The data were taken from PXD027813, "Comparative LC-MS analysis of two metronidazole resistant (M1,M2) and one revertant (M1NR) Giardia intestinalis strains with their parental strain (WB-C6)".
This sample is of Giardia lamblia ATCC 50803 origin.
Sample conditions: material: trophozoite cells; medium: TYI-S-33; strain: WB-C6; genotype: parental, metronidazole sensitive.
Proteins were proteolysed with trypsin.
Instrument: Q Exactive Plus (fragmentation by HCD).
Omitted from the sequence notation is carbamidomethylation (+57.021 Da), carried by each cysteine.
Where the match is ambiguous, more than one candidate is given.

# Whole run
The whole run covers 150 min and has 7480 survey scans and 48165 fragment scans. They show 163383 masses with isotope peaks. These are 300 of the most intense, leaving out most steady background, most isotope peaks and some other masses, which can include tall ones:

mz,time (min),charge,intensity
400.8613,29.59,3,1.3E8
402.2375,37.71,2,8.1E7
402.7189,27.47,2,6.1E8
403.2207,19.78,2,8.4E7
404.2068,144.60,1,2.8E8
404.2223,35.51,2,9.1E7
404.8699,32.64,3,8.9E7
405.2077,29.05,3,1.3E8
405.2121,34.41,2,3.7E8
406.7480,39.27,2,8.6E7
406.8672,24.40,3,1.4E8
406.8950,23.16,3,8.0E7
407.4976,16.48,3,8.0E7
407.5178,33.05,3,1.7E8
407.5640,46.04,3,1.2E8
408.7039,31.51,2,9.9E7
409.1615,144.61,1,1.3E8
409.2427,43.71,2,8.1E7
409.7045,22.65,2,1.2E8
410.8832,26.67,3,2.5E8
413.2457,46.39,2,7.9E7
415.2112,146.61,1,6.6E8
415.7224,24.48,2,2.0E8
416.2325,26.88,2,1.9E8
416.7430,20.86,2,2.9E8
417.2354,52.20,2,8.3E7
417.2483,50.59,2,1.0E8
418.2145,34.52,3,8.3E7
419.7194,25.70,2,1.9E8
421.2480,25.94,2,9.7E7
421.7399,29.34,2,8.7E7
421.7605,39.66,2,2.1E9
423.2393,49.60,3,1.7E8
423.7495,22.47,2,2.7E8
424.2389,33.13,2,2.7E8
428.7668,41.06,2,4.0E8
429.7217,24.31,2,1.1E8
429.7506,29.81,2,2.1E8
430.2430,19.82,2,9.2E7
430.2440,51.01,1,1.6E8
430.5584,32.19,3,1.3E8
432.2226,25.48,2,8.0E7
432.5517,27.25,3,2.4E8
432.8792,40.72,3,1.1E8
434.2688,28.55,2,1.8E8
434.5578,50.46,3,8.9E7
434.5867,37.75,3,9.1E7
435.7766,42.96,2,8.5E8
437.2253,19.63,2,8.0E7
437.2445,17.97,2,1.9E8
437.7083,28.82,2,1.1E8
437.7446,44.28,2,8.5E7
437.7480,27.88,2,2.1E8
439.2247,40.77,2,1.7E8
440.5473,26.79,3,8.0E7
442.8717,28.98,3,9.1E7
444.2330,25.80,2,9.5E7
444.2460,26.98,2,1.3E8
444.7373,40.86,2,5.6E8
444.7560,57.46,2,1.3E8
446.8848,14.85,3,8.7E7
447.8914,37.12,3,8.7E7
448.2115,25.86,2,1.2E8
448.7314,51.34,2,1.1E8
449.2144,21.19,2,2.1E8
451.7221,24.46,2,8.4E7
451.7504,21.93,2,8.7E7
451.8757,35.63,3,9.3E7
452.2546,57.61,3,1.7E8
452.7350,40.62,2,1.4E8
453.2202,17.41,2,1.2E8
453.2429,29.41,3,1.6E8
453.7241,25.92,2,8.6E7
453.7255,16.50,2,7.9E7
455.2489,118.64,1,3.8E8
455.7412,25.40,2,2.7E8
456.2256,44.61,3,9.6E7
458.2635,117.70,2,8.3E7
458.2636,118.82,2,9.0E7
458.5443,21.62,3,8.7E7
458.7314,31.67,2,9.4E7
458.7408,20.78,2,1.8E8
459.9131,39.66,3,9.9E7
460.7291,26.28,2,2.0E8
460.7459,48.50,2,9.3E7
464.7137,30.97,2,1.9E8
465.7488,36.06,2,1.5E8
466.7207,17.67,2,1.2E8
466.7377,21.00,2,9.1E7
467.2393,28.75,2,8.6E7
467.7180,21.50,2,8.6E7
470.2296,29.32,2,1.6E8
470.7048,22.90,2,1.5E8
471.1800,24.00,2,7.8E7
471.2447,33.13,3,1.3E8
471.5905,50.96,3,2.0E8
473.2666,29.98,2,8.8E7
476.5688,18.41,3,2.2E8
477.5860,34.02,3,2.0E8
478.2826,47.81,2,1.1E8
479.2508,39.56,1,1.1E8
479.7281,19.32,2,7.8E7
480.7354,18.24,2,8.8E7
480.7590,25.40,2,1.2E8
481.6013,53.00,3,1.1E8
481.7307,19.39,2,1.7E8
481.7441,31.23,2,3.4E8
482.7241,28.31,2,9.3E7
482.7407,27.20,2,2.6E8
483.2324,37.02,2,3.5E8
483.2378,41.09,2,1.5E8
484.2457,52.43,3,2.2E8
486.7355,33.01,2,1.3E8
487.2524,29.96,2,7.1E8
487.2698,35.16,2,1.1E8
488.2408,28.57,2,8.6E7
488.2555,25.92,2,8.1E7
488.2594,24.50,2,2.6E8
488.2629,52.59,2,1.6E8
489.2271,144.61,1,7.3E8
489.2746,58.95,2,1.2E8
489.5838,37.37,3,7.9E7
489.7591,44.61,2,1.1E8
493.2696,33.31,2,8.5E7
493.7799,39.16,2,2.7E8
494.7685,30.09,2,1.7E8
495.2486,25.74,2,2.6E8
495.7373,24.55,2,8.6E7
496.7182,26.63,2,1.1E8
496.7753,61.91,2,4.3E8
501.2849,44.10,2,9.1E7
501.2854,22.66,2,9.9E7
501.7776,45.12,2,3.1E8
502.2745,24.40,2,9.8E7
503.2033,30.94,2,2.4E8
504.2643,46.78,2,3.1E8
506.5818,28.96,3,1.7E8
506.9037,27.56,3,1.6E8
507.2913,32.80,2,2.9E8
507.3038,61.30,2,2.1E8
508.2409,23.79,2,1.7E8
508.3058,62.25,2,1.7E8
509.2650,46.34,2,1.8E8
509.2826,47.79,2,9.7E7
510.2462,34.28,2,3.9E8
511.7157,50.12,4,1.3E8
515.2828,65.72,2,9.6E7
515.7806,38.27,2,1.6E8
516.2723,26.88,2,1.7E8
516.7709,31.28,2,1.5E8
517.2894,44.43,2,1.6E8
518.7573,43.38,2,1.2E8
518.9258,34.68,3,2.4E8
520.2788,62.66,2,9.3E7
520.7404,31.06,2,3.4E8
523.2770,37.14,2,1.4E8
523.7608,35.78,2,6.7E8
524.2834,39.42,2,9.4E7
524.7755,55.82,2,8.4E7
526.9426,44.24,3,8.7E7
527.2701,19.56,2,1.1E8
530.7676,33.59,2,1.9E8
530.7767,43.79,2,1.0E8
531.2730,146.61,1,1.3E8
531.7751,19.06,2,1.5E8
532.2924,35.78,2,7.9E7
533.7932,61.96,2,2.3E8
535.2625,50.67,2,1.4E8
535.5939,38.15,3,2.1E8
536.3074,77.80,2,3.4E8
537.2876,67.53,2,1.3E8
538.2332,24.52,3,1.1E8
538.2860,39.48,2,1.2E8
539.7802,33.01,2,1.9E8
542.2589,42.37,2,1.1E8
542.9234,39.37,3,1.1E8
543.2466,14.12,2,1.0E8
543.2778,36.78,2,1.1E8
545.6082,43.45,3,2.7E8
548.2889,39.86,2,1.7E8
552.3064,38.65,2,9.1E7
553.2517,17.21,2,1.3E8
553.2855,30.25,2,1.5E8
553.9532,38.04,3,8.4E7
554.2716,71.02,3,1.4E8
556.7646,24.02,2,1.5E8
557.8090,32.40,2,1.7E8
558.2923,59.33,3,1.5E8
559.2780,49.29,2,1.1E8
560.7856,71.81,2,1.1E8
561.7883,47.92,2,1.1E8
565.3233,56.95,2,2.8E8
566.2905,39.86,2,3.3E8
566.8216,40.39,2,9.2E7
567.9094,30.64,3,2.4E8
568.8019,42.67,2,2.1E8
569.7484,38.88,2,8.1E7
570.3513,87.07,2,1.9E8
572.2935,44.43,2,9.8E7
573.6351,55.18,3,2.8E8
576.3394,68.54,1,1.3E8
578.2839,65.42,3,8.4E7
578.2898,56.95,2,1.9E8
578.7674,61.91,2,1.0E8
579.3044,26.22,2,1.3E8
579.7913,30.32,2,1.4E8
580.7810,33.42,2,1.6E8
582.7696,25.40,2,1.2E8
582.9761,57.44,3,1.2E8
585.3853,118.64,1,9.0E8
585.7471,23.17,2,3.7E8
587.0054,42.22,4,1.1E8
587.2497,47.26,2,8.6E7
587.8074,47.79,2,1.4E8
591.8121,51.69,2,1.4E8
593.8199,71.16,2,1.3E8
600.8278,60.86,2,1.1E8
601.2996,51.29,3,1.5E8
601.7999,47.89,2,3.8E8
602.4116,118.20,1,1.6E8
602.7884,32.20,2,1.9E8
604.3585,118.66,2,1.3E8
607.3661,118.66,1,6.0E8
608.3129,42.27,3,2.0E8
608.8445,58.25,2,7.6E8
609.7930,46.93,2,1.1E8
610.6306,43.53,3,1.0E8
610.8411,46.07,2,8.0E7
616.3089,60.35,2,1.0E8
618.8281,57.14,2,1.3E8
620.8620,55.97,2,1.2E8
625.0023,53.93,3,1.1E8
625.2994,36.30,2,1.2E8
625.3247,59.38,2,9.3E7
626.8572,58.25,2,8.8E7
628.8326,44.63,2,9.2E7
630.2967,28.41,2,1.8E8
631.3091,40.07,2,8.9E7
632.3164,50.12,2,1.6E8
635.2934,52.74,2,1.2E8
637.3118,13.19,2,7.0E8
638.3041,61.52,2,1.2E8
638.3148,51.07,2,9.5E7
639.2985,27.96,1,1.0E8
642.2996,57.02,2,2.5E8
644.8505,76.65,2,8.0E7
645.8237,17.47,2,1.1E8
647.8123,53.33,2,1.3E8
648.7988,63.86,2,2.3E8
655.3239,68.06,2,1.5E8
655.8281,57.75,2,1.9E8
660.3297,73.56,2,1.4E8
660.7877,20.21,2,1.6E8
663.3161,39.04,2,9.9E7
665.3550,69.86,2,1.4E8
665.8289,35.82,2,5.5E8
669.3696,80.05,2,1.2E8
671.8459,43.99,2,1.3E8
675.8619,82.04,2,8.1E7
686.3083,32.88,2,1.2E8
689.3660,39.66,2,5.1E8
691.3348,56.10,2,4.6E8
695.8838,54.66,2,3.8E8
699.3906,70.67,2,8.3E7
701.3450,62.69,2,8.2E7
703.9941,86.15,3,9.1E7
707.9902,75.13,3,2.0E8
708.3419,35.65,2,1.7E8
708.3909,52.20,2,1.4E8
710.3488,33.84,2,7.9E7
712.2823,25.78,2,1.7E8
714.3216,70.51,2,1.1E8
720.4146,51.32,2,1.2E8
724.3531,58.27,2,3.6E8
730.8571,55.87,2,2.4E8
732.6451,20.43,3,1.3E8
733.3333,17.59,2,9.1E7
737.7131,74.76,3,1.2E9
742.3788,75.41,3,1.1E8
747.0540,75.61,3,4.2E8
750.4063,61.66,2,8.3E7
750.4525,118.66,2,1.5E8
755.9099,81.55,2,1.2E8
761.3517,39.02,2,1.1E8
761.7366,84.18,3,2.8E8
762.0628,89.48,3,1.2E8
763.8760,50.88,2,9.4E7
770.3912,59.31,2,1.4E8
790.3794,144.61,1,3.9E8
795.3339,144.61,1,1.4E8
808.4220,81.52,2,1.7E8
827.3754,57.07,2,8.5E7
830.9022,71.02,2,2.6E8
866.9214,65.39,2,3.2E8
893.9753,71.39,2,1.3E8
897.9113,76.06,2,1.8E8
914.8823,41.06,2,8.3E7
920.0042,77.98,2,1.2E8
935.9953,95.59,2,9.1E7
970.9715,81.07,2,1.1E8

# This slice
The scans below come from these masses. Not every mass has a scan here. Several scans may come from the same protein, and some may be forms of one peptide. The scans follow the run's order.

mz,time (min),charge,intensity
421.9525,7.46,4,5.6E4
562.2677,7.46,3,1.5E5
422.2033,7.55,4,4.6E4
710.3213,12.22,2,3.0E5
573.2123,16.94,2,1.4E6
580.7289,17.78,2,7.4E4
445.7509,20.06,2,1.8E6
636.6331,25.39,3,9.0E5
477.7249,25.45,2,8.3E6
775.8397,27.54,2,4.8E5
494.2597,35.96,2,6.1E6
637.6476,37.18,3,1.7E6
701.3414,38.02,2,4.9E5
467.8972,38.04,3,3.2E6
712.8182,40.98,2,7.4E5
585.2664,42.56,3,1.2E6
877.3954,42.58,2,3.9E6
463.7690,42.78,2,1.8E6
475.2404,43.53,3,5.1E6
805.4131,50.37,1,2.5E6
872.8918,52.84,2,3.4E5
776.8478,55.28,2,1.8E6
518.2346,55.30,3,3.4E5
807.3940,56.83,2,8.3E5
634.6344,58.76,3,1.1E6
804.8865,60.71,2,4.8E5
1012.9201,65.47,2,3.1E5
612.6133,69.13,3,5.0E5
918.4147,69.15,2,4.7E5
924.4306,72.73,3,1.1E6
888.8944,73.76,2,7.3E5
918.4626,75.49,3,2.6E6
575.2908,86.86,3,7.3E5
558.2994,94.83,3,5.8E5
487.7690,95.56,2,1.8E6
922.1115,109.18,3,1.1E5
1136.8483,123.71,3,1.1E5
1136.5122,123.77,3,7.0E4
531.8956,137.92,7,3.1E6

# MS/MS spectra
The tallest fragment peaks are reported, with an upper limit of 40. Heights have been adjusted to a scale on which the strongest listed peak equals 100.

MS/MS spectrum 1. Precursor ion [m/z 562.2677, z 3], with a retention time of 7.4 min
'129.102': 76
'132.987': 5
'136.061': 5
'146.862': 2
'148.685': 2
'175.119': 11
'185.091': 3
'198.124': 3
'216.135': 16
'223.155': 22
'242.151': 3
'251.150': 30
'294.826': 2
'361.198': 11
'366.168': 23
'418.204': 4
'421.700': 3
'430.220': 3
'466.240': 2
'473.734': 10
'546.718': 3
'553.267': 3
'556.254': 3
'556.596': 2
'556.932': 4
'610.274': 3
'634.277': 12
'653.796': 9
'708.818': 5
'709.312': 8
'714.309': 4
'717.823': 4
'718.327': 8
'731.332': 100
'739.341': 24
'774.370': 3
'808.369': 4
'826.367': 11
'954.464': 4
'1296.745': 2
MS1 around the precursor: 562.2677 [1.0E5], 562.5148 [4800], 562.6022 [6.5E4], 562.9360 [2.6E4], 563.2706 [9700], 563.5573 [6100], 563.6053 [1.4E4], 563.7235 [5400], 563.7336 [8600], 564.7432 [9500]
Ranking:
- HLQSSADSKPSEQDR, 0.99
Fragment matches:
175.119: y1
418.204: y3
634.277: y5
731.332: y6
366.168: y6^2+
430.220: y7^2+
473.734: y8^2+
610.274: y11^2+
653.796: y12^2+
717.823: y13^2+
774.370: y14^2+
251.150: b2
466.240: b4
553.267: b5
739.341: b7
826.367: b8
954.464: b9
714.309: y6-NH3
421.700: y7-NH3^2+
708.818: y13-H2O^2+
709.312: y13-NH3^2+
361.198: b3-H2O
808.369: b8-H2O
223.155: a2
556.254: p-H2O^3+
556.596: p-NH3^3+
185.091: internal-PS
198.124: internal-SK-H2O
216.135: internal-SK
242.151: internal-LQ
556.932: p-NH3^3+ M+1

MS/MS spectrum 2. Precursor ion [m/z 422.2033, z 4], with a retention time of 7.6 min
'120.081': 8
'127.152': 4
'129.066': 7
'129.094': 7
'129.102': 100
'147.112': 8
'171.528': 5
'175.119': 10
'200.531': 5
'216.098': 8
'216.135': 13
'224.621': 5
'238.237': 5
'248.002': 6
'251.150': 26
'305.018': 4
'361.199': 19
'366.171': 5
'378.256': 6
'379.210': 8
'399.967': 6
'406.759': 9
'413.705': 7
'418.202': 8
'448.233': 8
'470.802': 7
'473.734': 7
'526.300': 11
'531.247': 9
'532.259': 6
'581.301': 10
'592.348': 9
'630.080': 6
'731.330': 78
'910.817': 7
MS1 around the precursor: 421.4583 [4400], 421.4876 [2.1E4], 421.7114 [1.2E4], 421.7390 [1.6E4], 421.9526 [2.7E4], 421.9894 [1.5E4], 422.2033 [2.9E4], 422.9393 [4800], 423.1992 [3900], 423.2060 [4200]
Ranking:
- HLQSSADSKPSEQDR at M+1, 0.99
Fragment matches:
175.119: y1
418.202: y3
731.330: y6
366.171: y6^2+
473.734: y8^2+
531.247: y9^2+
251.150: b2
379.210: b3
361.199: b3-H2O
448.233: b4-H2O
224.621: b4-H2O^2+
216.098: internal-QS
216.135: internal-SK

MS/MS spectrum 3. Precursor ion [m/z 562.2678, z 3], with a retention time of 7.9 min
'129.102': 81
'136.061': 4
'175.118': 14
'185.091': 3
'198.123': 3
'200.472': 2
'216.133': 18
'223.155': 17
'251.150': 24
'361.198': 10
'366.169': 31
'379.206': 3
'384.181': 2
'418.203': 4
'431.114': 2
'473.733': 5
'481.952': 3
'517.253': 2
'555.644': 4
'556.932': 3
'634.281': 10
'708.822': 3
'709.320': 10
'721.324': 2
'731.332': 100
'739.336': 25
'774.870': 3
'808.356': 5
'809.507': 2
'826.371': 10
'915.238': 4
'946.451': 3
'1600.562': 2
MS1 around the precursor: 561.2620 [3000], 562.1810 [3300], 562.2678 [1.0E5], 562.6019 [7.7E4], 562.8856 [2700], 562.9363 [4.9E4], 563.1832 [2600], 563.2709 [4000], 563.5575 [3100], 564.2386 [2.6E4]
The same precursor as scan 1. Shared peaks include scan 1's b7, b8, y1, y3, y5, y6, y6^2+ and y8^2+.
Ranking:
- HLQSSADSKPSEQDR, 0.99
Fragment matches:
175.118: y1
418.203: y3
634.281: y5
731.332: y6
366.169: y6^2+
946.451: y8
473.733: y8^2+
251.150: b2
379.206: b3
739.336: b7
826.371: b8
708.822: y13-H2O^2+
361.198: b3-H2O
721.324: b7-H2O
808.356: b8-H2O
517.253: b10-H2O^2+
223.155: a2
185.091: internal-PS
198.123: internal-SK-H2O
216.133: internal-SK

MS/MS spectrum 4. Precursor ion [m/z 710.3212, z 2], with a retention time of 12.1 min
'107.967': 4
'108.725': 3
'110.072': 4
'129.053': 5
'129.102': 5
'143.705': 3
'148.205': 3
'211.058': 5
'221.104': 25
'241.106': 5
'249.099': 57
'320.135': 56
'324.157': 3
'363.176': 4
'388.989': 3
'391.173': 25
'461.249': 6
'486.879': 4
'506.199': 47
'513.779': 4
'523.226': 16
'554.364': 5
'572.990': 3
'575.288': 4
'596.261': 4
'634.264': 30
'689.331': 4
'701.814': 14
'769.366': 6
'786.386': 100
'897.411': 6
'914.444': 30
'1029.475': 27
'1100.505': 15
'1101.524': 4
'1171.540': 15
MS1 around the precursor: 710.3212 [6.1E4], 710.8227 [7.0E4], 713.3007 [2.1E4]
Ranking:
- (-17.03)-QHAADQPNNQSAR, 0.99
Fragment matches:
461.249: y4
575.288: y5
689.331: y6
786.386: y7
914.444: y8
1029.475: y9
1100.505: y10
1171.540: y11
249.099: b2
320.135: b3
391.173: b4
506.199: b5
634.264: b6
769.366: y7-NH3
897.411: y8-NH3
221.104: a2
363.176: a4
701.814: p-NH3^2+
110.072: immonium H

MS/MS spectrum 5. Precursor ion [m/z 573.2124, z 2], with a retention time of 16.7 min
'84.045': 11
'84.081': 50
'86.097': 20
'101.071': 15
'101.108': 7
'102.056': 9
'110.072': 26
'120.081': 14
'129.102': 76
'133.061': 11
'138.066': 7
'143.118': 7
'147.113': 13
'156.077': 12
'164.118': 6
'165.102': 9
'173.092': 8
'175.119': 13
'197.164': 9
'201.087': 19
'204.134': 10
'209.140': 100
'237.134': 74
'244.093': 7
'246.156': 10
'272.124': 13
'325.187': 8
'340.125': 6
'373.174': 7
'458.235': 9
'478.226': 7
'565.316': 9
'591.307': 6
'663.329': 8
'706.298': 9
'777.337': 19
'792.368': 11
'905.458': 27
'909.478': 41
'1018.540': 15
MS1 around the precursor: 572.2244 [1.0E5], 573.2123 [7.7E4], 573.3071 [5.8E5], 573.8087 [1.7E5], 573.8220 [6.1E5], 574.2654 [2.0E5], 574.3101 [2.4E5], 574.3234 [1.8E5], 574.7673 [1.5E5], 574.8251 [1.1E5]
Ranking:
- FCEGACNCK, 0.40
- another sequence or form, 0.60
Fragment matches:
147.113: y1
129.102: y1-H2O
84.045: immonium E-H2O
84.081: immonium K-NH3
101.108: immonium K
102.056: immonium E
120.081: immonium F

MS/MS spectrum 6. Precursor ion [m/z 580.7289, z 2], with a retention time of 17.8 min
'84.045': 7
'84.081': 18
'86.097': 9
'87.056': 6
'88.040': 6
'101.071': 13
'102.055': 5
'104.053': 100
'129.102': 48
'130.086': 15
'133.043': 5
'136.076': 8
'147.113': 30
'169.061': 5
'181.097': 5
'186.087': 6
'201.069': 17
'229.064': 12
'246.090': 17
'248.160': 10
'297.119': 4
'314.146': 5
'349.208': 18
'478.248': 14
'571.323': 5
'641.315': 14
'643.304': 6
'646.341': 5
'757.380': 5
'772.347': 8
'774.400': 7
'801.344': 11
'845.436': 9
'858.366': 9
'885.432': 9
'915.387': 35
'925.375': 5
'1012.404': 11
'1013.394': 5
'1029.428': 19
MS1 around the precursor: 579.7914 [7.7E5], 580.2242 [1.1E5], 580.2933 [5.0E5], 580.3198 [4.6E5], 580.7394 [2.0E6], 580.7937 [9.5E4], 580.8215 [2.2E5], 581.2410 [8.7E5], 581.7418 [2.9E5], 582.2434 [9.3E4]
Ranking:
- MNGGCYEMAK, 0.45
- another sequence or form, 0.55
Fragment matches:
147.113: y1
915.387: y8
1029.428: y9
246.090: b2
129.102: y1-H2O
130.086: y1-NH3
1012.404: y9-NH3
229.064: b2-NH3
84.045: immonium E-H2O
84.081: immonium K-NH3
87.056: immonium N
102.055: immonium E
104.053: immonium M
133.043: immonium C(cam)
136.076: immonium Y

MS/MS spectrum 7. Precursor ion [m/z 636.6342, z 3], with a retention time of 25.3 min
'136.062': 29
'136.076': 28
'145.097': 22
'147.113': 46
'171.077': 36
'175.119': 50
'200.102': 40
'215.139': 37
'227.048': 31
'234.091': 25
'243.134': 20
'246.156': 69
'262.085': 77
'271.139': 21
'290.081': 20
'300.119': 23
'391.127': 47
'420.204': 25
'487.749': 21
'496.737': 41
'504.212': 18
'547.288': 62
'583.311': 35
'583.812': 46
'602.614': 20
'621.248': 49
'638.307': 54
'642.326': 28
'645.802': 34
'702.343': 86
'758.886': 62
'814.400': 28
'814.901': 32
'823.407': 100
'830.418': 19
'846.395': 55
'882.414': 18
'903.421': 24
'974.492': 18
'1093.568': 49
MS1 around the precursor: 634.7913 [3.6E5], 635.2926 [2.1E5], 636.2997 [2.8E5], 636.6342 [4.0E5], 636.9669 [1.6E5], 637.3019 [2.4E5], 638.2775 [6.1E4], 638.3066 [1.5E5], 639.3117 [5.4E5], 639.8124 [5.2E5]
Ranking:
- TCEILNSDKPKPCGCK at M+1, 0.99
Fragment matches:
147.113: y1
621.248: y5
846.395: y7
974.492: y8
487.749: y8^2+
645.802: y11^2+
702.343: y12^2+
758.886: y13^2+
823.407: y14^2+
903.421: y15^2+
602.614: y15^3+
262.085: b2
391.127: b3
504.212: b4
814.400: y14-H2O^2+
234.091: a2
215.139: internal-EI-CO
243.134: internal-EI
290.081: internal-CE
814.901: y14-H2O^2+ M+1

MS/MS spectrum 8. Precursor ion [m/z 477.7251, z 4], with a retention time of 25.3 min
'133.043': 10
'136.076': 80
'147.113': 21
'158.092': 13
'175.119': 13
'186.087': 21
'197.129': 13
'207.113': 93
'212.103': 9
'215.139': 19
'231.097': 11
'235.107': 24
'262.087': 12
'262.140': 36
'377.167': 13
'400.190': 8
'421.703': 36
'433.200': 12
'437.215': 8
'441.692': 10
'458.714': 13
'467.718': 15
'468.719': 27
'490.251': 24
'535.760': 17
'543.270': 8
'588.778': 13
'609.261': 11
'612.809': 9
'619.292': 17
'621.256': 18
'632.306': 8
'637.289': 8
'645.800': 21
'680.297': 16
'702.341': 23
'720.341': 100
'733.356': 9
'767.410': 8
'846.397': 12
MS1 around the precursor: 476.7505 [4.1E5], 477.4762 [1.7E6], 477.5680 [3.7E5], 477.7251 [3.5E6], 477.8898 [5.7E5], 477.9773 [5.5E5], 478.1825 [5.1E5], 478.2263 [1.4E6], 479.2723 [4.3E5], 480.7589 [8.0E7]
Ranking:
- TCEILNSDKPKPCGCK at M+1, 0.90
Fragment matches:
147.113: y1
846.397: y7
588.778: y10^2+
645.800: y11^2+
702.341: y12^2+
262.087: b2
637.289: y11-NH3^2+
133.043: immonium C(cam)

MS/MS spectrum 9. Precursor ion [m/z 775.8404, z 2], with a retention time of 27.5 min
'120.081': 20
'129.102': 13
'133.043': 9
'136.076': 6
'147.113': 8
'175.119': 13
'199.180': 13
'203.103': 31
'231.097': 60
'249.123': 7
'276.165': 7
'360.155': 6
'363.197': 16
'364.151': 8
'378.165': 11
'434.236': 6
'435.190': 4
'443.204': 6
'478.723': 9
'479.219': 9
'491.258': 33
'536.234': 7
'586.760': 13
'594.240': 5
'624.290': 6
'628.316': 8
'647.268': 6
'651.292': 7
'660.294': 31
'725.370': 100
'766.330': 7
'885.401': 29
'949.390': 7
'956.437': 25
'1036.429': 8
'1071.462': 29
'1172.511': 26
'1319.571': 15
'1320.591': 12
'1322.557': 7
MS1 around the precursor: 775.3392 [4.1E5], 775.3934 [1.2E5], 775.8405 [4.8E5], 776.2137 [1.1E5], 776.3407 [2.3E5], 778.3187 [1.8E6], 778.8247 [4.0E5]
Ranking:
- TEFTDACPHGASTR at M+1, 0.99
Fragment matches:
175.119: y1
276.165: y2
363.197: y3
434.236: y4
491.258: y5
628.316: y6
725.370: y7
885.401: y8
443.204: y8^2+
956.437: y9
478.723: y9^2+
1071.462: y10
536.234: y10^2+
1172.511: y11
586.760: y11^2+
1319.571: y12
660.294: y12^2+
231.097: b2
378.165: b3
479.219: b4
594.240: b5
651.292: y12-H2O^2+
360.155: b3-H2O
647.268: b6-H2O
203.103: a2
766.330: p-H2O^2+
249.123: internal-FT
364.151: internal-FTD
435.190: internal-FTDA
120.081: immonium F
133.043: immonium C(cam)

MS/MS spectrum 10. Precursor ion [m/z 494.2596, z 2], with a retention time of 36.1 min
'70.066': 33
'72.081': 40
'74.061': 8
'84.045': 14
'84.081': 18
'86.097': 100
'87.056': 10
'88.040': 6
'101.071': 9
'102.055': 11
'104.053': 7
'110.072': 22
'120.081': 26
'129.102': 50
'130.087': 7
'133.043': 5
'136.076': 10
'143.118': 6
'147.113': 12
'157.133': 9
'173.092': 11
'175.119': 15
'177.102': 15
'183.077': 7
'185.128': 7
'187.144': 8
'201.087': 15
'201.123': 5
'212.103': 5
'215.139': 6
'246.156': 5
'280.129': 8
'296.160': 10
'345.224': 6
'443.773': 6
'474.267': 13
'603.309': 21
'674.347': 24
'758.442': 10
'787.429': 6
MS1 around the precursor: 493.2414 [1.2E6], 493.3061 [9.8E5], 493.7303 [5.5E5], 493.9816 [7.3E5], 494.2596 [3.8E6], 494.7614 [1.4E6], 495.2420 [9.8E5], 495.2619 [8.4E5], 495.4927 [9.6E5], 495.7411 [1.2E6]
Ranking:
- EALAEEVAR, 0.99
Fragment matches:
175.119: y1
246.156: y2
345.224: y3
474.267: y4
603.309: y5
674.347: y6
787.429: y7
201.087: b2
183.077: b2-H2O
296.160: b3-H2O
102.055: a1
173.092: a2
157.133: internal-AL-CO
185.128: internal-AL
72.081: immonium V
84.045: immonium E-H2O
86.097: immonium L/I

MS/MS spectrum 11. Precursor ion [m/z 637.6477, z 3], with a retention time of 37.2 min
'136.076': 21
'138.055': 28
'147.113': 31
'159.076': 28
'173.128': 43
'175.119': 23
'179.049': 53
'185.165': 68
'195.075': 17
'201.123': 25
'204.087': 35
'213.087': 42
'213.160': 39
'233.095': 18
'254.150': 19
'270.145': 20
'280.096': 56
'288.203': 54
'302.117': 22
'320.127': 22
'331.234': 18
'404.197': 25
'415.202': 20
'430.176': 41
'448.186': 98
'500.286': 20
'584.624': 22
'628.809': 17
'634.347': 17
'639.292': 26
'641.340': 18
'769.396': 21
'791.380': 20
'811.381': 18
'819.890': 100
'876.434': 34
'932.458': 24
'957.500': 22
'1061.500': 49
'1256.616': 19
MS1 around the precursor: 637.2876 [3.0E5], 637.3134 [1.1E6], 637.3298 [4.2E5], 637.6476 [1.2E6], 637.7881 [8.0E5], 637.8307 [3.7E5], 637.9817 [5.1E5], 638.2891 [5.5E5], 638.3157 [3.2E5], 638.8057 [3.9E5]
Ranking:
- ASLGSTHHEQDLSTDALK at M+1, 0.90
Fragment matches:
147.113: y1
331.234: y3
634.347: y6
1256.616: y11
628.809: y11^2+
819.890: y15^2+
876.434: y16^2+
584.624: y16^3+
159.076: b2
791.380: b8
811.381: y15-NH3^2+
254.150: b3-H2O

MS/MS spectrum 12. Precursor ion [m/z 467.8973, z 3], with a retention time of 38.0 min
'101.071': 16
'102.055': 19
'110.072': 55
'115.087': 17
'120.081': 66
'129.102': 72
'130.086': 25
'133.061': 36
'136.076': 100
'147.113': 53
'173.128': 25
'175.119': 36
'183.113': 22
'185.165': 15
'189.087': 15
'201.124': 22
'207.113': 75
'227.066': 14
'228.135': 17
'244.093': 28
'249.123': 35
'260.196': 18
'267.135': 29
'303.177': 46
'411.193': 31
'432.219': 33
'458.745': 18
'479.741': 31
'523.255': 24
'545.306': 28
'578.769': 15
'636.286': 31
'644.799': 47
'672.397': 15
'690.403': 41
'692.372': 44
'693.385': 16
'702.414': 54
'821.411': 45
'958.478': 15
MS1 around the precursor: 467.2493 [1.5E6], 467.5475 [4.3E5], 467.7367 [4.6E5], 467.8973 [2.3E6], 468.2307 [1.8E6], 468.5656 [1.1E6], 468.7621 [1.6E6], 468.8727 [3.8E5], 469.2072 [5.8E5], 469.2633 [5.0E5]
Ranking:
- LNESHEFLEQR, 0.99
Fragment matches:
175.119: y1
303.177: y2
432.219: y3
545.306: y4
692.372: y5
821.411: y6
958.478: y7
479.741: y7^2+
523.255: y8^2+
644.799: y10^2+
228.135: b2
578.769: y9-H2O^2+
636.286: y10-NH3^2+
101.071: immonium Q
102.055: immonium E
110.072: immonium H
120.081: immonium F

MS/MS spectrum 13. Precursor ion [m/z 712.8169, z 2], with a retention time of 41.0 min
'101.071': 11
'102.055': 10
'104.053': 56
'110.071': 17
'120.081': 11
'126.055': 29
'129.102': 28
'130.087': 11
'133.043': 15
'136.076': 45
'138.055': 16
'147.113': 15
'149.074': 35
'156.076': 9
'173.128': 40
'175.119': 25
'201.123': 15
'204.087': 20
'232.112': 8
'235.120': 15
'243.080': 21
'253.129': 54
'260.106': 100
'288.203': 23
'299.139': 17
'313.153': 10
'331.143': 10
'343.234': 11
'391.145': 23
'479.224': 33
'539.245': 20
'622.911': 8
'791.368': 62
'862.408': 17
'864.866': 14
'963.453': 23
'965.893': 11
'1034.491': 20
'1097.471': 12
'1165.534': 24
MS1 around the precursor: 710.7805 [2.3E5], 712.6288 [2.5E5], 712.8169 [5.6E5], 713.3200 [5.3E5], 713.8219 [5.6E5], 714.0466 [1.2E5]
Ranking: unidentified

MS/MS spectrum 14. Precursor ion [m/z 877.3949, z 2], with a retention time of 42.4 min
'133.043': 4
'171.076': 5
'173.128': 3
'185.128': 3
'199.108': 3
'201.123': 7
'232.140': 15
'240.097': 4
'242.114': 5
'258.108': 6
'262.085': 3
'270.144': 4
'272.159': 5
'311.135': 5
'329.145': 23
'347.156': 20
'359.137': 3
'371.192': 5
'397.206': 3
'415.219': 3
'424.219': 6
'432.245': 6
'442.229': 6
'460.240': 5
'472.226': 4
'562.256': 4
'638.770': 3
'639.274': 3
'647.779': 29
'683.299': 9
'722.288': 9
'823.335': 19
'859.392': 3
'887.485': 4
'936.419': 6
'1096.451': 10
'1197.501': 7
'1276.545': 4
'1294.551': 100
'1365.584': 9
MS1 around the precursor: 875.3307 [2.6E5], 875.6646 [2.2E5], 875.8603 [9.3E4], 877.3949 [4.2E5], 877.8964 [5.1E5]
Ranking:
- ISSTAPTCLTCTNDGR, 0.99
Fragment matches:
232.140: y2
562.256: y5
722.288: y6
823.335: y7
936.419: y8
1096.451: y9
1197.501: y10
1294.551: y11
647.779: y11^2+
1365.584: y12
683.299: y12^2+
201.123: b2
460.240: b5
1276.545: y11-H2O
638.770: y11-H2O^2+
270.144: b3-H2O
371.192: b4-H2O
442.229: b5-H2O
173.128: a2
432.245: a5
199.108: internal-PT
262.085: internal-TC
347.156: internal-SSTA
359.137: internal-PTC
472.226: internal-PTCL
133.043: immonium C(cam)
639.274: y11-H2O^2+ M+1

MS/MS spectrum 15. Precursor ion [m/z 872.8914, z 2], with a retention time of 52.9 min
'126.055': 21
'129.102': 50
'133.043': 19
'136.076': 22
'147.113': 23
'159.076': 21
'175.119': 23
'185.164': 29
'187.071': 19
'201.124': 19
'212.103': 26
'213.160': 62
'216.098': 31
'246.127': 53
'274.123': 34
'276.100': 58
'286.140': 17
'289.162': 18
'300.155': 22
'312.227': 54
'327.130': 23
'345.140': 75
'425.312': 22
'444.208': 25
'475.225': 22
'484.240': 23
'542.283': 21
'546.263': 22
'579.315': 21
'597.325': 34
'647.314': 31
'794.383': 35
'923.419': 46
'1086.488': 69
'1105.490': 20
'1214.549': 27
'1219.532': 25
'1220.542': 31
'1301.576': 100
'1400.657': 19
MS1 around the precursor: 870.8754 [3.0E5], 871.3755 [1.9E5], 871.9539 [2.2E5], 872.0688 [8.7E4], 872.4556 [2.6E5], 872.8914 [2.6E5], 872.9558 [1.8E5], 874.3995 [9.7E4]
Ranking:
- TGGEVSQYEFTAGENR, 0.99
Fragment matches:
175.119: y1
289.162: y2
475.225: y4
546.263: y5
647.314: y6
794.383: y7
923.419: y8
1086.488: y9
1214.549: y10
1301.576: y11
1400.657: y12
159.076: b2
216.098: b3
345.140: b4
444.208: b5
327.130: b4-H2O
187.071: internal-GE
286.140: internal-GEV
136.076: immonium Y

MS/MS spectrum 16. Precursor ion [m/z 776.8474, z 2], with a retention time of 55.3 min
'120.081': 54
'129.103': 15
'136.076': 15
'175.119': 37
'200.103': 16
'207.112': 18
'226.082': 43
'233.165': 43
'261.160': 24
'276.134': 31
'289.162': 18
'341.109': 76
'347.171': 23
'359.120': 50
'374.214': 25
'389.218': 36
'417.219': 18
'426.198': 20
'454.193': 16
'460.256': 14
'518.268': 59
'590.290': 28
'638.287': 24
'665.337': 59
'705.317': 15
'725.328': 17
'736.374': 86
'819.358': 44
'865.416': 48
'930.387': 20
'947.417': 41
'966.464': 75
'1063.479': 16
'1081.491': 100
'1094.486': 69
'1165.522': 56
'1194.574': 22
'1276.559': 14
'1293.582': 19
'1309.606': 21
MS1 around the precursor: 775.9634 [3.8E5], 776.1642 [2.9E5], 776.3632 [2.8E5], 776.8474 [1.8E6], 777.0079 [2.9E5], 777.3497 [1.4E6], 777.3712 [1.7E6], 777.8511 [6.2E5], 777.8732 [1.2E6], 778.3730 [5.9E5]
Ranking:
- ENDLDTEAFTQNR, 0.99
Fragment matches:
175.119: y1
289.162: y2
417.219: y3
518.268: y4
665.337: y5
736.374: y6
865.416: y7
966.464: y8
1081.491: y9
1194.574: y10
1309.606: y11
359.120: b3
1063.479: y9-H2O
226.082: b2-H2O
341.109: b3-H2O
454.193: b4-H2O
120.081: immonium F

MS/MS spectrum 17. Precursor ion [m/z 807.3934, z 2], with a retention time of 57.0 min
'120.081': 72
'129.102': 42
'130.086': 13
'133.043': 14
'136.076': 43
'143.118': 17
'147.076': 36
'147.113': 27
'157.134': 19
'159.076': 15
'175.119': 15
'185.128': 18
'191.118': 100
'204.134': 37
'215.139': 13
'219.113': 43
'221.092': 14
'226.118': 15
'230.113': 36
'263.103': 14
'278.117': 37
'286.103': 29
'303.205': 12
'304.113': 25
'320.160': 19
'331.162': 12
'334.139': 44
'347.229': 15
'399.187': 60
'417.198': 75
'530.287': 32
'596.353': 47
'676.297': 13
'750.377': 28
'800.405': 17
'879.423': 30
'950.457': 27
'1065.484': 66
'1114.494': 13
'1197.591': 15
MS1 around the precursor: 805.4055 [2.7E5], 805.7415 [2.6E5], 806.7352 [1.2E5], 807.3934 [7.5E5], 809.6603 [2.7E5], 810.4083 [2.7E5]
Ranking:
- DVPQELMGPTNQQR at M+1, 0.50
- another sequence or form, 0.50
Fragment matches:
175.119: y1
800.405: y7

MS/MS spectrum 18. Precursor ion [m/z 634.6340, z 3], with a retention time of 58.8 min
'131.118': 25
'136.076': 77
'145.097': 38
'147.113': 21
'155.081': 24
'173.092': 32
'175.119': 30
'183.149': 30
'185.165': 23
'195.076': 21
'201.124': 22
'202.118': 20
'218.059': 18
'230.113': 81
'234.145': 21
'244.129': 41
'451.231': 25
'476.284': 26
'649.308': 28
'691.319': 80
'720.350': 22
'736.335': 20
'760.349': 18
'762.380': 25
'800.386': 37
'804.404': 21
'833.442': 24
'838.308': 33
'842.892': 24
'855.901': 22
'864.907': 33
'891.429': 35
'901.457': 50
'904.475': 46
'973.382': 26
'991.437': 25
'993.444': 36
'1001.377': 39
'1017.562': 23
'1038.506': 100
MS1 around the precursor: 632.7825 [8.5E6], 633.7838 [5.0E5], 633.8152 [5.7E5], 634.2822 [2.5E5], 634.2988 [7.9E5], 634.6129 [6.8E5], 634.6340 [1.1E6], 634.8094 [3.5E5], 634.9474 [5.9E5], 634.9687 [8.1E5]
Ranking:
- ATESDNEHLALEDLSTR at M+1, 0.99
Fragment matches:
175.119: y1
476.284: y4
720.350: y6
833.442: y7
904.475: y8
1017.562: y9
800.386: y14^2+
864.907: y15^2+
173.092: b2
855.901: y15-H2O^2+
155.081: b2-H2O
145.097: a2
451.231: internal-EHLA

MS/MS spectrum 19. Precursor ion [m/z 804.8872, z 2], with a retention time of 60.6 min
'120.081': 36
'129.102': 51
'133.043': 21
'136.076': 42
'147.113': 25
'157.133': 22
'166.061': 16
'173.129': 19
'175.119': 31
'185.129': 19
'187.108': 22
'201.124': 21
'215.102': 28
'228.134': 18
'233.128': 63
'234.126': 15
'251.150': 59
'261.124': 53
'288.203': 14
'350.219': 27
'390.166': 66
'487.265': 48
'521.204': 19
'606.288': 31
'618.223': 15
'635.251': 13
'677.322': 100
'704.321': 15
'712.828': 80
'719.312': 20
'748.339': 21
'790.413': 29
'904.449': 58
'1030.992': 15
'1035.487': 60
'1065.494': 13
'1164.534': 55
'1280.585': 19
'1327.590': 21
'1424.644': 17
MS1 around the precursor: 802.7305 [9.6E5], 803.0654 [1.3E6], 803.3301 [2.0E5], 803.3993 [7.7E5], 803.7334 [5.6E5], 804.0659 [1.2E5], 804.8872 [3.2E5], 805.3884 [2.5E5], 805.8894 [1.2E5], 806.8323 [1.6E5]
Ranking:
- LAPYEMNIATENSR, 0.99
Fragment matches:
175.119: y1
606.288: y5
677.322: y6
790.413: y7
904.449: y8
1035.487: y9
1164.534: y10
1327.590: y11
1424.644: y12
712.828: y12^2+
748.339: y13^2+
185.129: b2
704.321: y12-NH3^2+
157.133: a2
228.134: internal-NI
233.128: internal-PY-CO
261.124: internal-PY
390.166: internal-PYE
521.204: internal-PYEM
635.251: internal-PYEMN
136.076: immonium Y

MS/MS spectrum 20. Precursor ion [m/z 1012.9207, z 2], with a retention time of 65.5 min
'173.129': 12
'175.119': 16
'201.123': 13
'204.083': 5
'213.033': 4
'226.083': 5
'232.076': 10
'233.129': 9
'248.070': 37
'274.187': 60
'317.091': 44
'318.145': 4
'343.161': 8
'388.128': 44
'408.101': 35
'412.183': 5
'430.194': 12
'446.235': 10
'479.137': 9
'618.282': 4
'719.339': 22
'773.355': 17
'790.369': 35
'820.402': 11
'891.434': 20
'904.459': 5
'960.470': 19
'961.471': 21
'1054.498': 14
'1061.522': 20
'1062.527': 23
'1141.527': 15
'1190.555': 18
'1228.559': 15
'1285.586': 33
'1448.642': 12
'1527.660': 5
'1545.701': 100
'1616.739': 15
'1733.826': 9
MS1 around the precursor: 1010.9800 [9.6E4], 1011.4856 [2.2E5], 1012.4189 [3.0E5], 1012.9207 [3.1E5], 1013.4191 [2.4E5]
Ranking:
- SCCAPYGSSYATCLGDVR at M+1, 0.99
Fragment matches:
175.119: y1
274.187: y2
446.235: y4
820.402: y7
891.434: y8
1054.498: y9
1141.527: y10
1228.559: y11
1285.586: y12
1448.642: y13
1545.701: y14
773.355: y14^2+
1616.739: y15
248.070: b2
408.101: b3
479.137: b4
232.076: internal-CA
318.145: internal-PYG

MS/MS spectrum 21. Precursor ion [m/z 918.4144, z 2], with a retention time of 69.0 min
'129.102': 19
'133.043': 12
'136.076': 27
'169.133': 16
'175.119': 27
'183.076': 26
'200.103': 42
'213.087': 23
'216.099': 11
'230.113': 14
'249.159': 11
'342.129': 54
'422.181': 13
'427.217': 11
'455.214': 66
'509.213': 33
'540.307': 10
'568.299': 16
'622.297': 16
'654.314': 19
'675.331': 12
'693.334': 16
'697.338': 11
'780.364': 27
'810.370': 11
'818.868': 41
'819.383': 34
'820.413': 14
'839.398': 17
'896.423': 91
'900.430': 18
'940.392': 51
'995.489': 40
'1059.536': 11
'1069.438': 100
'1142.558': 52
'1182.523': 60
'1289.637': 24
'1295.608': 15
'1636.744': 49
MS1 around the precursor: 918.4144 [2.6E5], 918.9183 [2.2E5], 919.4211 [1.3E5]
Ranking:
- AQPDELIECSALSSCR, 0.99
Fragment matches:
175.119: y1
422.181: y3
509.213: y4
622.297: y5
693.334: y6
780.364: y7
940.392: y8
1069.438: y9
1182.523: y10
1295.608: y11
818.868: y14^2+
200.103: b2
654.314: b6
183.076: b2-NH3
213.087: internal-PD
342.129: internal-PDE
455.214: internal-PDEL
568.299: internal-PDELI
697.338: internal-PDELIE
133.043: immonium C(cam)

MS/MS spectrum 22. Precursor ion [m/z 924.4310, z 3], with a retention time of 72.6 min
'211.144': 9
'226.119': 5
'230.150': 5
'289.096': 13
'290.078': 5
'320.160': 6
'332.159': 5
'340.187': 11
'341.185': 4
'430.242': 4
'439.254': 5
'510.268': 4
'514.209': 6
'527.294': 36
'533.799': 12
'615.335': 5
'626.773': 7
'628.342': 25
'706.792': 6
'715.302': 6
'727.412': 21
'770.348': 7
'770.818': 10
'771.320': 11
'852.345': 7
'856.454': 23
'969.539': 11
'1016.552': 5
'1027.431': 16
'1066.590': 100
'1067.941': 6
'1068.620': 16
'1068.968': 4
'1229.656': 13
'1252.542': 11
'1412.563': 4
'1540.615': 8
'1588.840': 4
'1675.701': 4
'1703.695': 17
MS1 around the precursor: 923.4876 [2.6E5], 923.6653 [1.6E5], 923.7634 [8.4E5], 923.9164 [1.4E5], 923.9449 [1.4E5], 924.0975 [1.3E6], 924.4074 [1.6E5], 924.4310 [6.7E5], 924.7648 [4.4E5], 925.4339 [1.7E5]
Ranking:
- SPFSVDHPCPQCQYPLEVTPPGTR at M+2, 0.99
Fragment matches:
430.242: y4
527.294: y5
628.342: y6
727.412: y7
856.454: y8
969.539: y9
1066.590: y10
533.799: y10^2+
1229.656: y11
615.335: y11^2+
332.159: b3
770.348: b7
1027.431: b9
1252.542: b11
626.773: b11^2+
1412.563: b12
706.792: b12^2+
1540.615: b13
770.818: b13^2+
1703.695: b14
852.345: b14^2+
510.268: y5-NH3
1675.701: a14
211.144: internal-PL
226.119: internal-PQ
289.096: internal-QC
340.187: internal-PLE
439.254: internal-PLEV
514.209: internal-PQCQ
771.320: b13^2+ M+1

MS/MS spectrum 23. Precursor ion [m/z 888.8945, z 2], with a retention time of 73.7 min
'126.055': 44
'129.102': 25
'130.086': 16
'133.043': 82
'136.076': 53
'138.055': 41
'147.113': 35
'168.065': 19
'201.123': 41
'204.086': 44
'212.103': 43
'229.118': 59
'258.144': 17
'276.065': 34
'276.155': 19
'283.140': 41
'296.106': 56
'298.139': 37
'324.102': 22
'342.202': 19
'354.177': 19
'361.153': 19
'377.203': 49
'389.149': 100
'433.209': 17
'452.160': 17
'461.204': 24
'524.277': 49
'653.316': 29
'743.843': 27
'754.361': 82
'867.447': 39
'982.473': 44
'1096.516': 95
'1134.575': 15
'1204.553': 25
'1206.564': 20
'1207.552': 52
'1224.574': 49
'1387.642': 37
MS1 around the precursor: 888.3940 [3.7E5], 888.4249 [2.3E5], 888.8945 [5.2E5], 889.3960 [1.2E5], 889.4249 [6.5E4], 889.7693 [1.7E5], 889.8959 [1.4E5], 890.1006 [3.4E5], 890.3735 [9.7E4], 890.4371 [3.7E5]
Ranking:
- LDCYQNDITEFTEK at M+1, 0.99
Fragment matches:
147.113: y1
276.155: y2
377.203: y3
524.277: y4
653.316: y5
754.361: y6
867.447: y7
982.473: y8
1096.516: y9
1224.574: y10
1387.642: y11
229.118: b2
389.149: b3
129.102: y1-H2O
130.086: y1-NH3
258.144: y2-H2O
1206.564: y10-H2O
1207.552: y10-NH3
201.123: a2
361.153: a3
276.065: internal-DC
296.106: internal-CY-CO
324.102: internal-CY
452.160: internal-CYQ
133.043: immonium C(cam)
136.076: immonium Y

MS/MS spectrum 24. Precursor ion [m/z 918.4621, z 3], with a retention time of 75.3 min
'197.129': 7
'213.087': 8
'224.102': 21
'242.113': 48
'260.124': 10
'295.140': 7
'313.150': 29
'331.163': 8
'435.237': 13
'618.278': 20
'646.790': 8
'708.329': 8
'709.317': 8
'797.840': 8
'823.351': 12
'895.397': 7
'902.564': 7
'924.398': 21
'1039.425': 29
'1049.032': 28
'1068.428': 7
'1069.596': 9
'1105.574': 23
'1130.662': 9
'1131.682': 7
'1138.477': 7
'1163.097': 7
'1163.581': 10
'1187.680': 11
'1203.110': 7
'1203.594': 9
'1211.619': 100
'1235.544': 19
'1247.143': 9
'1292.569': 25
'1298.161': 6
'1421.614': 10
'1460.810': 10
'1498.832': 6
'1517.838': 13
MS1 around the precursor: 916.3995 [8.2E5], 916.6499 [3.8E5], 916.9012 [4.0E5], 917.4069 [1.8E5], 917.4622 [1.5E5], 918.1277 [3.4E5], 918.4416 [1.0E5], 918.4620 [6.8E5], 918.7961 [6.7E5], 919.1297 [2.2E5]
Ranking:
- ASTAPDIPRPLIVEGPVDTNCNPYR at M+1, 0.99
Fragment matches:
435.237: y3
709.317: y5
823.351: y6
924.398: y7
1039.425: y8
1235.544: y10
618.278: y10^2+
1292.569: y11
646.790: y11^2+
1421.614: y12
1049.032: y18^2+
1105.574: y19^2+
1163.097: y20^2+
1211.619: y21^2+
1247.143: y22^2+
260.124: b3
331.163: b4
1460.810: b14
1517.838: b15
1203.110: y21-NH3^2+
242.113: b3-H2O
313.150: b4-H2O
197.129: internal-PV
213.087: internal-PD

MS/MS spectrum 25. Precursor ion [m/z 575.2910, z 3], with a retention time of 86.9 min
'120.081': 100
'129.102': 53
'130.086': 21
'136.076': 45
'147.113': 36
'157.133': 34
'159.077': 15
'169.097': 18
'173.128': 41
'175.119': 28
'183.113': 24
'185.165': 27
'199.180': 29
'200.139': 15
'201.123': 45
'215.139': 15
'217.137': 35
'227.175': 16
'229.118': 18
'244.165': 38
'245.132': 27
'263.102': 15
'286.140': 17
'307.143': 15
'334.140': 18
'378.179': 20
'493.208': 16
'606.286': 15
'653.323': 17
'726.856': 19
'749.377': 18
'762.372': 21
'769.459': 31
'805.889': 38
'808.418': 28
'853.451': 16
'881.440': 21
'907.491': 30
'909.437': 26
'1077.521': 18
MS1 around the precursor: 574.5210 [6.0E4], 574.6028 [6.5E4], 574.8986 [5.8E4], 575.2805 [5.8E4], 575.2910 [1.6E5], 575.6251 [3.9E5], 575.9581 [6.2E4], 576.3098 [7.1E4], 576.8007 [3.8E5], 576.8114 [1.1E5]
Ranking:
- LSAFDIDKDILDACK, 0.99
Fragment matches:
147.113: y1
307.143: y2
378.179: y3
493.208: y4
606.286: y5
1077.521: y9
653.323: y11^2+
726.856: y12^2+
805.889: y14^2+
201.123: b2
762.372: b7
129.102: y1-H2O
130.086: y1-NH3
183.113: b2-H2O
173.128: a2
244.165: a3
159.077: internal-SA
199.180: internal-IL-CO
227.175: internal-IL
229.118: internal-DI
263.102: internal-FD
334.140: internal-AFD
120.081: immonium F

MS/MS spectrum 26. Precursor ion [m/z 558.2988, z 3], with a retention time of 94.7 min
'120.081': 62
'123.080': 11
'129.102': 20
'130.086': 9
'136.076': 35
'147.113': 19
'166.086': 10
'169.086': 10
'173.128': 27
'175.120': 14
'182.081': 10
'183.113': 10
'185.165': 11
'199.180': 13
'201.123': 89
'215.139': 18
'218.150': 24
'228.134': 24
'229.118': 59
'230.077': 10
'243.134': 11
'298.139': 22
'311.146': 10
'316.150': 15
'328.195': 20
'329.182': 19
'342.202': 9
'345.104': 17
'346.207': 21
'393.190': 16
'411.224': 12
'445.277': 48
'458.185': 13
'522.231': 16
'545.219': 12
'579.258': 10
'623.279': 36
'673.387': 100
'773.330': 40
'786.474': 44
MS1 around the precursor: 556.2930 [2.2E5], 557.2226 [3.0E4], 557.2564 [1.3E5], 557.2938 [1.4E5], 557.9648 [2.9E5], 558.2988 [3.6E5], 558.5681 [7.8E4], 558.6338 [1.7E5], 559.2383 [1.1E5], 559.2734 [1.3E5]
Ranking:
- VESINDDLLDIVQAK at M+1, 0.99
Fragment matches:
147.113: y1
218.150: y2
346.207: y3
445.277: y4
673.387: y6
786.474: y7
229.118: b2
316.150: b3
773.330: b7
129.102: y1-H2O
130.086: y1-NH3
329.182: y3-NH3
328.195: y6-H2O^2+
298.139: b3-H2O
411.224: b4-H2O
201.123: a2
228.134: internal-IN
230.077: internal-ND
342.202: internal-DLL
345.104: internal-NDD
458.185: internal-INDD

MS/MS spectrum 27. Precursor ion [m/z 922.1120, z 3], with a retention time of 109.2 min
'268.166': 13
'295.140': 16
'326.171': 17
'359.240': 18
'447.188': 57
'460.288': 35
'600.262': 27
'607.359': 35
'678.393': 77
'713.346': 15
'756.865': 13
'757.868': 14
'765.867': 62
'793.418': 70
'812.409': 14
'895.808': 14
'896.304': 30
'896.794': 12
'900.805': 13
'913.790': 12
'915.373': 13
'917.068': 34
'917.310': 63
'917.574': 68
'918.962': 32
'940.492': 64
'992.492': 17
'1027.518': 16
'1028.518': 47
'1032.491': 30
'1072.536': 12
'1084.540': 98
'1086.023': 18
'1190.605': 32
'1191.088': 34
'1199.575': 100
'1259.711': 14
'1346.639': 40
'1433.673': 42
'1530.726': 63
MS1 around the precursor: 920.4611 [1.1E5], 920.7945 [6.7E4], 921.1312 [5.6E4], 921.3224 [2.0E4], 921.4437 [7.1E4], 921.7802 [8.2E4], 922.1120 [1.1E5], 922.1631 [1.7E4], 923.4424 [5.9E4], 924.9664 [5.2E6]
Ranking:
- VSVSSQEISDLSPSFDGSFDAFTLAR at M+2, 0.99
Fragment matches:
359.240: y3
460.288: y4
607.359: y5
678.393: y6
793.418: y7
940.492: y8
1027.518: y9
1084.540: y10
1199.575: y11
1346.639: y12
1433.673: y13
1530.726: y14
765.867: y14^2+
1032.491: b10
756.865: y14-H2O^2+
268.166: b3-H2O
812.409: b8-H2O
447.188: internal-PSFD
1028.518: y9 M+1

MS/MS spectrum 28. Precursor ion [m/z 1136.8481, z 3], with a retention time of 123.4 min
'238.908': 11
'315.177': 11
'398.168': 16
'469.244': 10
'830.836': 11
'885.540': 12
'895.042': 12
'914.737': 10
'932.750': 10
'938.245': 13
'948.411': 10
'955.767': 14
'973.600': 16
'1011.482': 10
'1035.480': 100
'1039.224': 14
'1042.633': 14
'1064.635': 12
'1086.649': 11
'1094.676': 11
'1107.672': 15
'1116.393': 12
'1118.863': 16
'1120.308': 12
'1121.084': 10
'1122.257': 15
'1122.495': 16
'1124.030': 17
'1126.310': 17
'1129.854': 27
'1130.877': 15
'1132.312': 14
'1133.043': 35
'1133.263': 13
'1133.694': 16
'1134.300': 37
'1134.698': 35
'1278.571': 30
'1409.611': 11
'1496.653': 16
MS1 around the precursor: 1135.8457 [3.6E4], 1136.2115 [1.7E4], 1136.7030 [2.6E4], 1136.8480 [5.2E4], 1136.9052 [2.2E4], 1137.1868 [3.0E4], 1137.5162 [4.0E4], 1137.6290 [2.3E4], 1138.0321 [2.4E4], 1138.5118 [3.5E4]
Ranking:
- DANPVFSSTDPDLLYYLSMNEPTSESDMLR at M+1, 0.60
- another sequence or form, 0.40
Fragment matches:
1035.480: y9
1278.571: y11
1409.611: y12
1496.653: y13
398.168: b4

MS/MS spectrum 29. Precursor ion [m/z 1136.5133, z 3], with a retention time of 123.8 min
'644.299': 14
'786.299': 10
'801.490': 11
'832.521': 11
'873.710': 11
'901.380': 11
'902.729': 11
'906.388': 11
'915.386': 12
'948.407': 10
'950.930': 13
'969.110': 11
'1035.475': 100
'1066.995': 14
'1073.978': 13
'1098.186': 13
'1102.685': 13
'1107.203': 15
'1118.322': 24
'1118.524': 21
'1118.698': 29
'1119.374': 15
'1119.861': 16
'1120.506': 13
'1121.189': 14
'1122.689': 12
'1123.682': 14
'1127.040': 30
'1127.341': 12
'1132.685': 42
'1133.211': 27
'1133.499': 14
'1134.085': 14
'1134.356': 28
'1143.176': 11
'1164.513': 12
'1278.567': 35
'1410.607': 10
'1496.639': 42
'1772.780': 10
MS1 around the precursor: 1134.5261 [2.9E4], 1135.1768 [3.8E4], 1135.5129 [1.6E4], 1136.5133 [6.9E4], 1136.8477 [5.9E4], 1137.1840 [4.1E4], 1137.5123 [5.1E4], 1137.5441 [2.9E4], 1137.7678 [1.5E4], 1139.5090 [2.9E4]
Ranking:
- DANPVFSSTDPDLLYYLSMNEPTSESDMLR, 0.60
- another sequence or form, 0.40
Fragment matches:
1035.475: y9
1164.513: y10
1278.567: y11
1496.639: y13
1772.780: y15
644.299: b6

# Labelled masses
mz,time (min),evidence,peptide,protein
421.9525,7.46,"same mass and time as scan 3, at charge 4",HLQSSADSKPSEQDR,Ankyrin repeat protein 1 (A8B7M2)
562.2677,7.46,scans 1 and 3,HLQSSADSKPSEQDR,Ankyrin repeat protein 1 (A8B7M2)
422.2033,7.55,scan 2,HLQSSADSKPSEQDR at M+1,Ankyrin repeat protein 1 (A8B7M2)
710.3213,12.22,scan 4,(-17.03)-QHAADQPNNQSAR,Uncharacterized protein (A8BDK0)
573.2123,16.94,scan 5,FCEGACNCK (only a guess),"Uncharacterized protein (A8BDK0), if the peptide is right"
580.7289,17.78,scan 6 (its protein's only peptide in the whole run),MNGGCYEMAK (only a guess),"Variant-specific surface protein (V6TP64), if the peptide is right (rests on one peptide)"
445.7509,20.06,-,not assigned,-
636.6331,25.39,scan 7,TCEILNSDKPKPCGCK at M+1,Uncharacterized protein (A8BDK0)
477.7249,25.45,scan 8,TCEILNSDKPKPCGCK at M+1,Uncharacterized protein (A8BDK0)
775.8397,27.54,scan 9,TEFTDACPHGASTR at M+1,Uncharacterized protein (A8BDK0)
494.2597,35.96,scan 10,EALAEEVAR,Ankyrin repeat protein 1 (A8B7M2)
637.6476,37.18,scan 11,ASLGSTHHEQDLSTDALK at M+1,Ankyrin repeat protein 1 (A8B7M2)
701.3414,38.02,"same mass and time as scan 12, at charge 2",LNESHEFLEQR,Ankyrin repeat protein 1 (A8B7M2)
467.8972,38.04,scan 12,LNESHEFLEQR,Ankyrin repeat protein 1 (A8B7M2)
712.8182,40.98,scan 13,not assigned,-
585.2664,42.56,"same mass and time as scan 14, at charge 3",ISSTAPTCLTCTNDGR,Alanyl dipeptidyl peptidase (A0A644F460)
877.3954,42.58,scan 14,ISSTAPTCLTCTNDGR,Alanyl dipeptidyl peptidase (A0A644F460)
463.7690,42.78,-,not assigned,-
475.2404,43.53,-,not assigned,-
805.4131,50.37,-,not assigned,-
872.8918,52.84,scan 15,TGGEVSQYEFTAGENR,Alanyl dipeptidyl peptidase (A0A644F460)
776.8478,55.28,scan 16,ENDLDTEAFTQNR,Ankyrin repeat protein 1 (A8B7M2)
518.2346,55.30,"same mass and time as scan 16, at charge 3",ENDLDTEAFTQNR,Ankyrin repeat protein 1 (A8B7M2)
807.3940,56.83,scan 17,DVPQELMGPTNQQR at M+1 (only a guess),"Ankyrin repeat protein 1 (A8B7M2), if the peptide is right"
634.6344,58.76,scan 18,ATESDNEHLALEDLSTR at M+1,Ankyrin repeat protein 1 (A8B7M2)
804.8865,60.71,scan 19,LAPYEMNIATENSR,Ankyrin repeat protein 1 (A8B7M2)
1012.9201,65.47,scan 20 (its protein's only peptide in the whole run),SCCAPYGSSYATCLGDVR at M+1,High cysteine membrane protein (A8B8S9) (rests on one peptide)
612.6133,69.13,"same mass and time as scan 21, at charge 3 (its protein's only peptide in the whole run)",AQPDELIECSALSSCR,High cysteine membrane protein (A8B8S9) (rests on one peptide)
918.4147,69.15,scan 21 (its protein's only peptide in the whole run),AQPDELIECSALSSCR,High cysteine membrane protein (A8B8S9) (rests on one peptide)
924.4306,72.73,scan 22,SPFSVDHPCPQCQYPLEVTPPGTR at M+2,Uncharacterized protein (A8BDK0)
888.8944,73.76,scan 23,LDCYQNDITEFTEK at M+1,Ankyrin repeat protein 1 (A8B7M2)
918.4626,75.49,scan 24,ASTAPDIPRPLIVEGPVDTNCNPYR at M+1,Uncharacterized protein (A8BDK0)
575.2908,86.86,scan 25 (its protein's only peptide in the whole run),LSAFDIDKDILDACK,Translation initiation factor (A8BIG9) (rests on one peptide)
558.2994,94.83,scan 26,VESINDDLLDIVQAK at M+1,Ankyrin repeat protein 1 (A8B7M2)
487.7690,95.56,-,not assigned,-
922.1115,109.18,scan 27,VSVSSQEISDLSPSFDGSFDAFTLAR at M+2,Alanyl dipeptidyl peptidase (A0A644F460)
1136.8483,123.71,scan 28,DANPVFSSTDPDLLYYLSMNEPTSESDMLR at M+1 (uncertain),"Alanyl dipeptidyl peptidase (A0A644F460), if the peptide is right"
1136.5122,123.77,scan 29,DANPVFSSTDPDLLYYLSMNEPTSESDMLR (uncertain),"Alanyl dipeptidyl peptidase (A0A644F460), if the peptide is right"
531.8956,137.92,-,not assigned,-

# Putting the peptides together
- Scans 1, 2, 3, 10, 11, 12, 16, 18, 19, 23 and 26: 9 peptides of Ankyrin repeat protein 1 (GL50803_0040390, A8B7M2). These scans cover residues 86-99, 357-373, 667-675, 729-743, 819-831, 878-892, 970-980, 1158-1175 and 1180-1193 of its 1254 residues. Scan 17 may belong here too.
- Scans 4, 7, 8, 9, 22 and 24: 5 peptides of Uncharacterized protein (GL50803_0015446, A8BDK0). These scans cover residues 60-72, 93-116, 132-145, 148-163 and 200-224 of its 338 residues. Scan 5 may belong here too.
- Scans 14, 15 and 27: 3 peptides of Alanyl dipeptidyl peptidase (GL50803_0015574, A0A644F460). These scans cover residues 276-291, 325-350 and 386-401 of its 712 residues. Scans 28 and 29 may belong here too.
- Scans 20 and 21: 2 peptides of High cysteine membrane protein (GL50803_0011772, A8B8S9). These scans cover residues 99-116 and 148-163 of its 410 residues.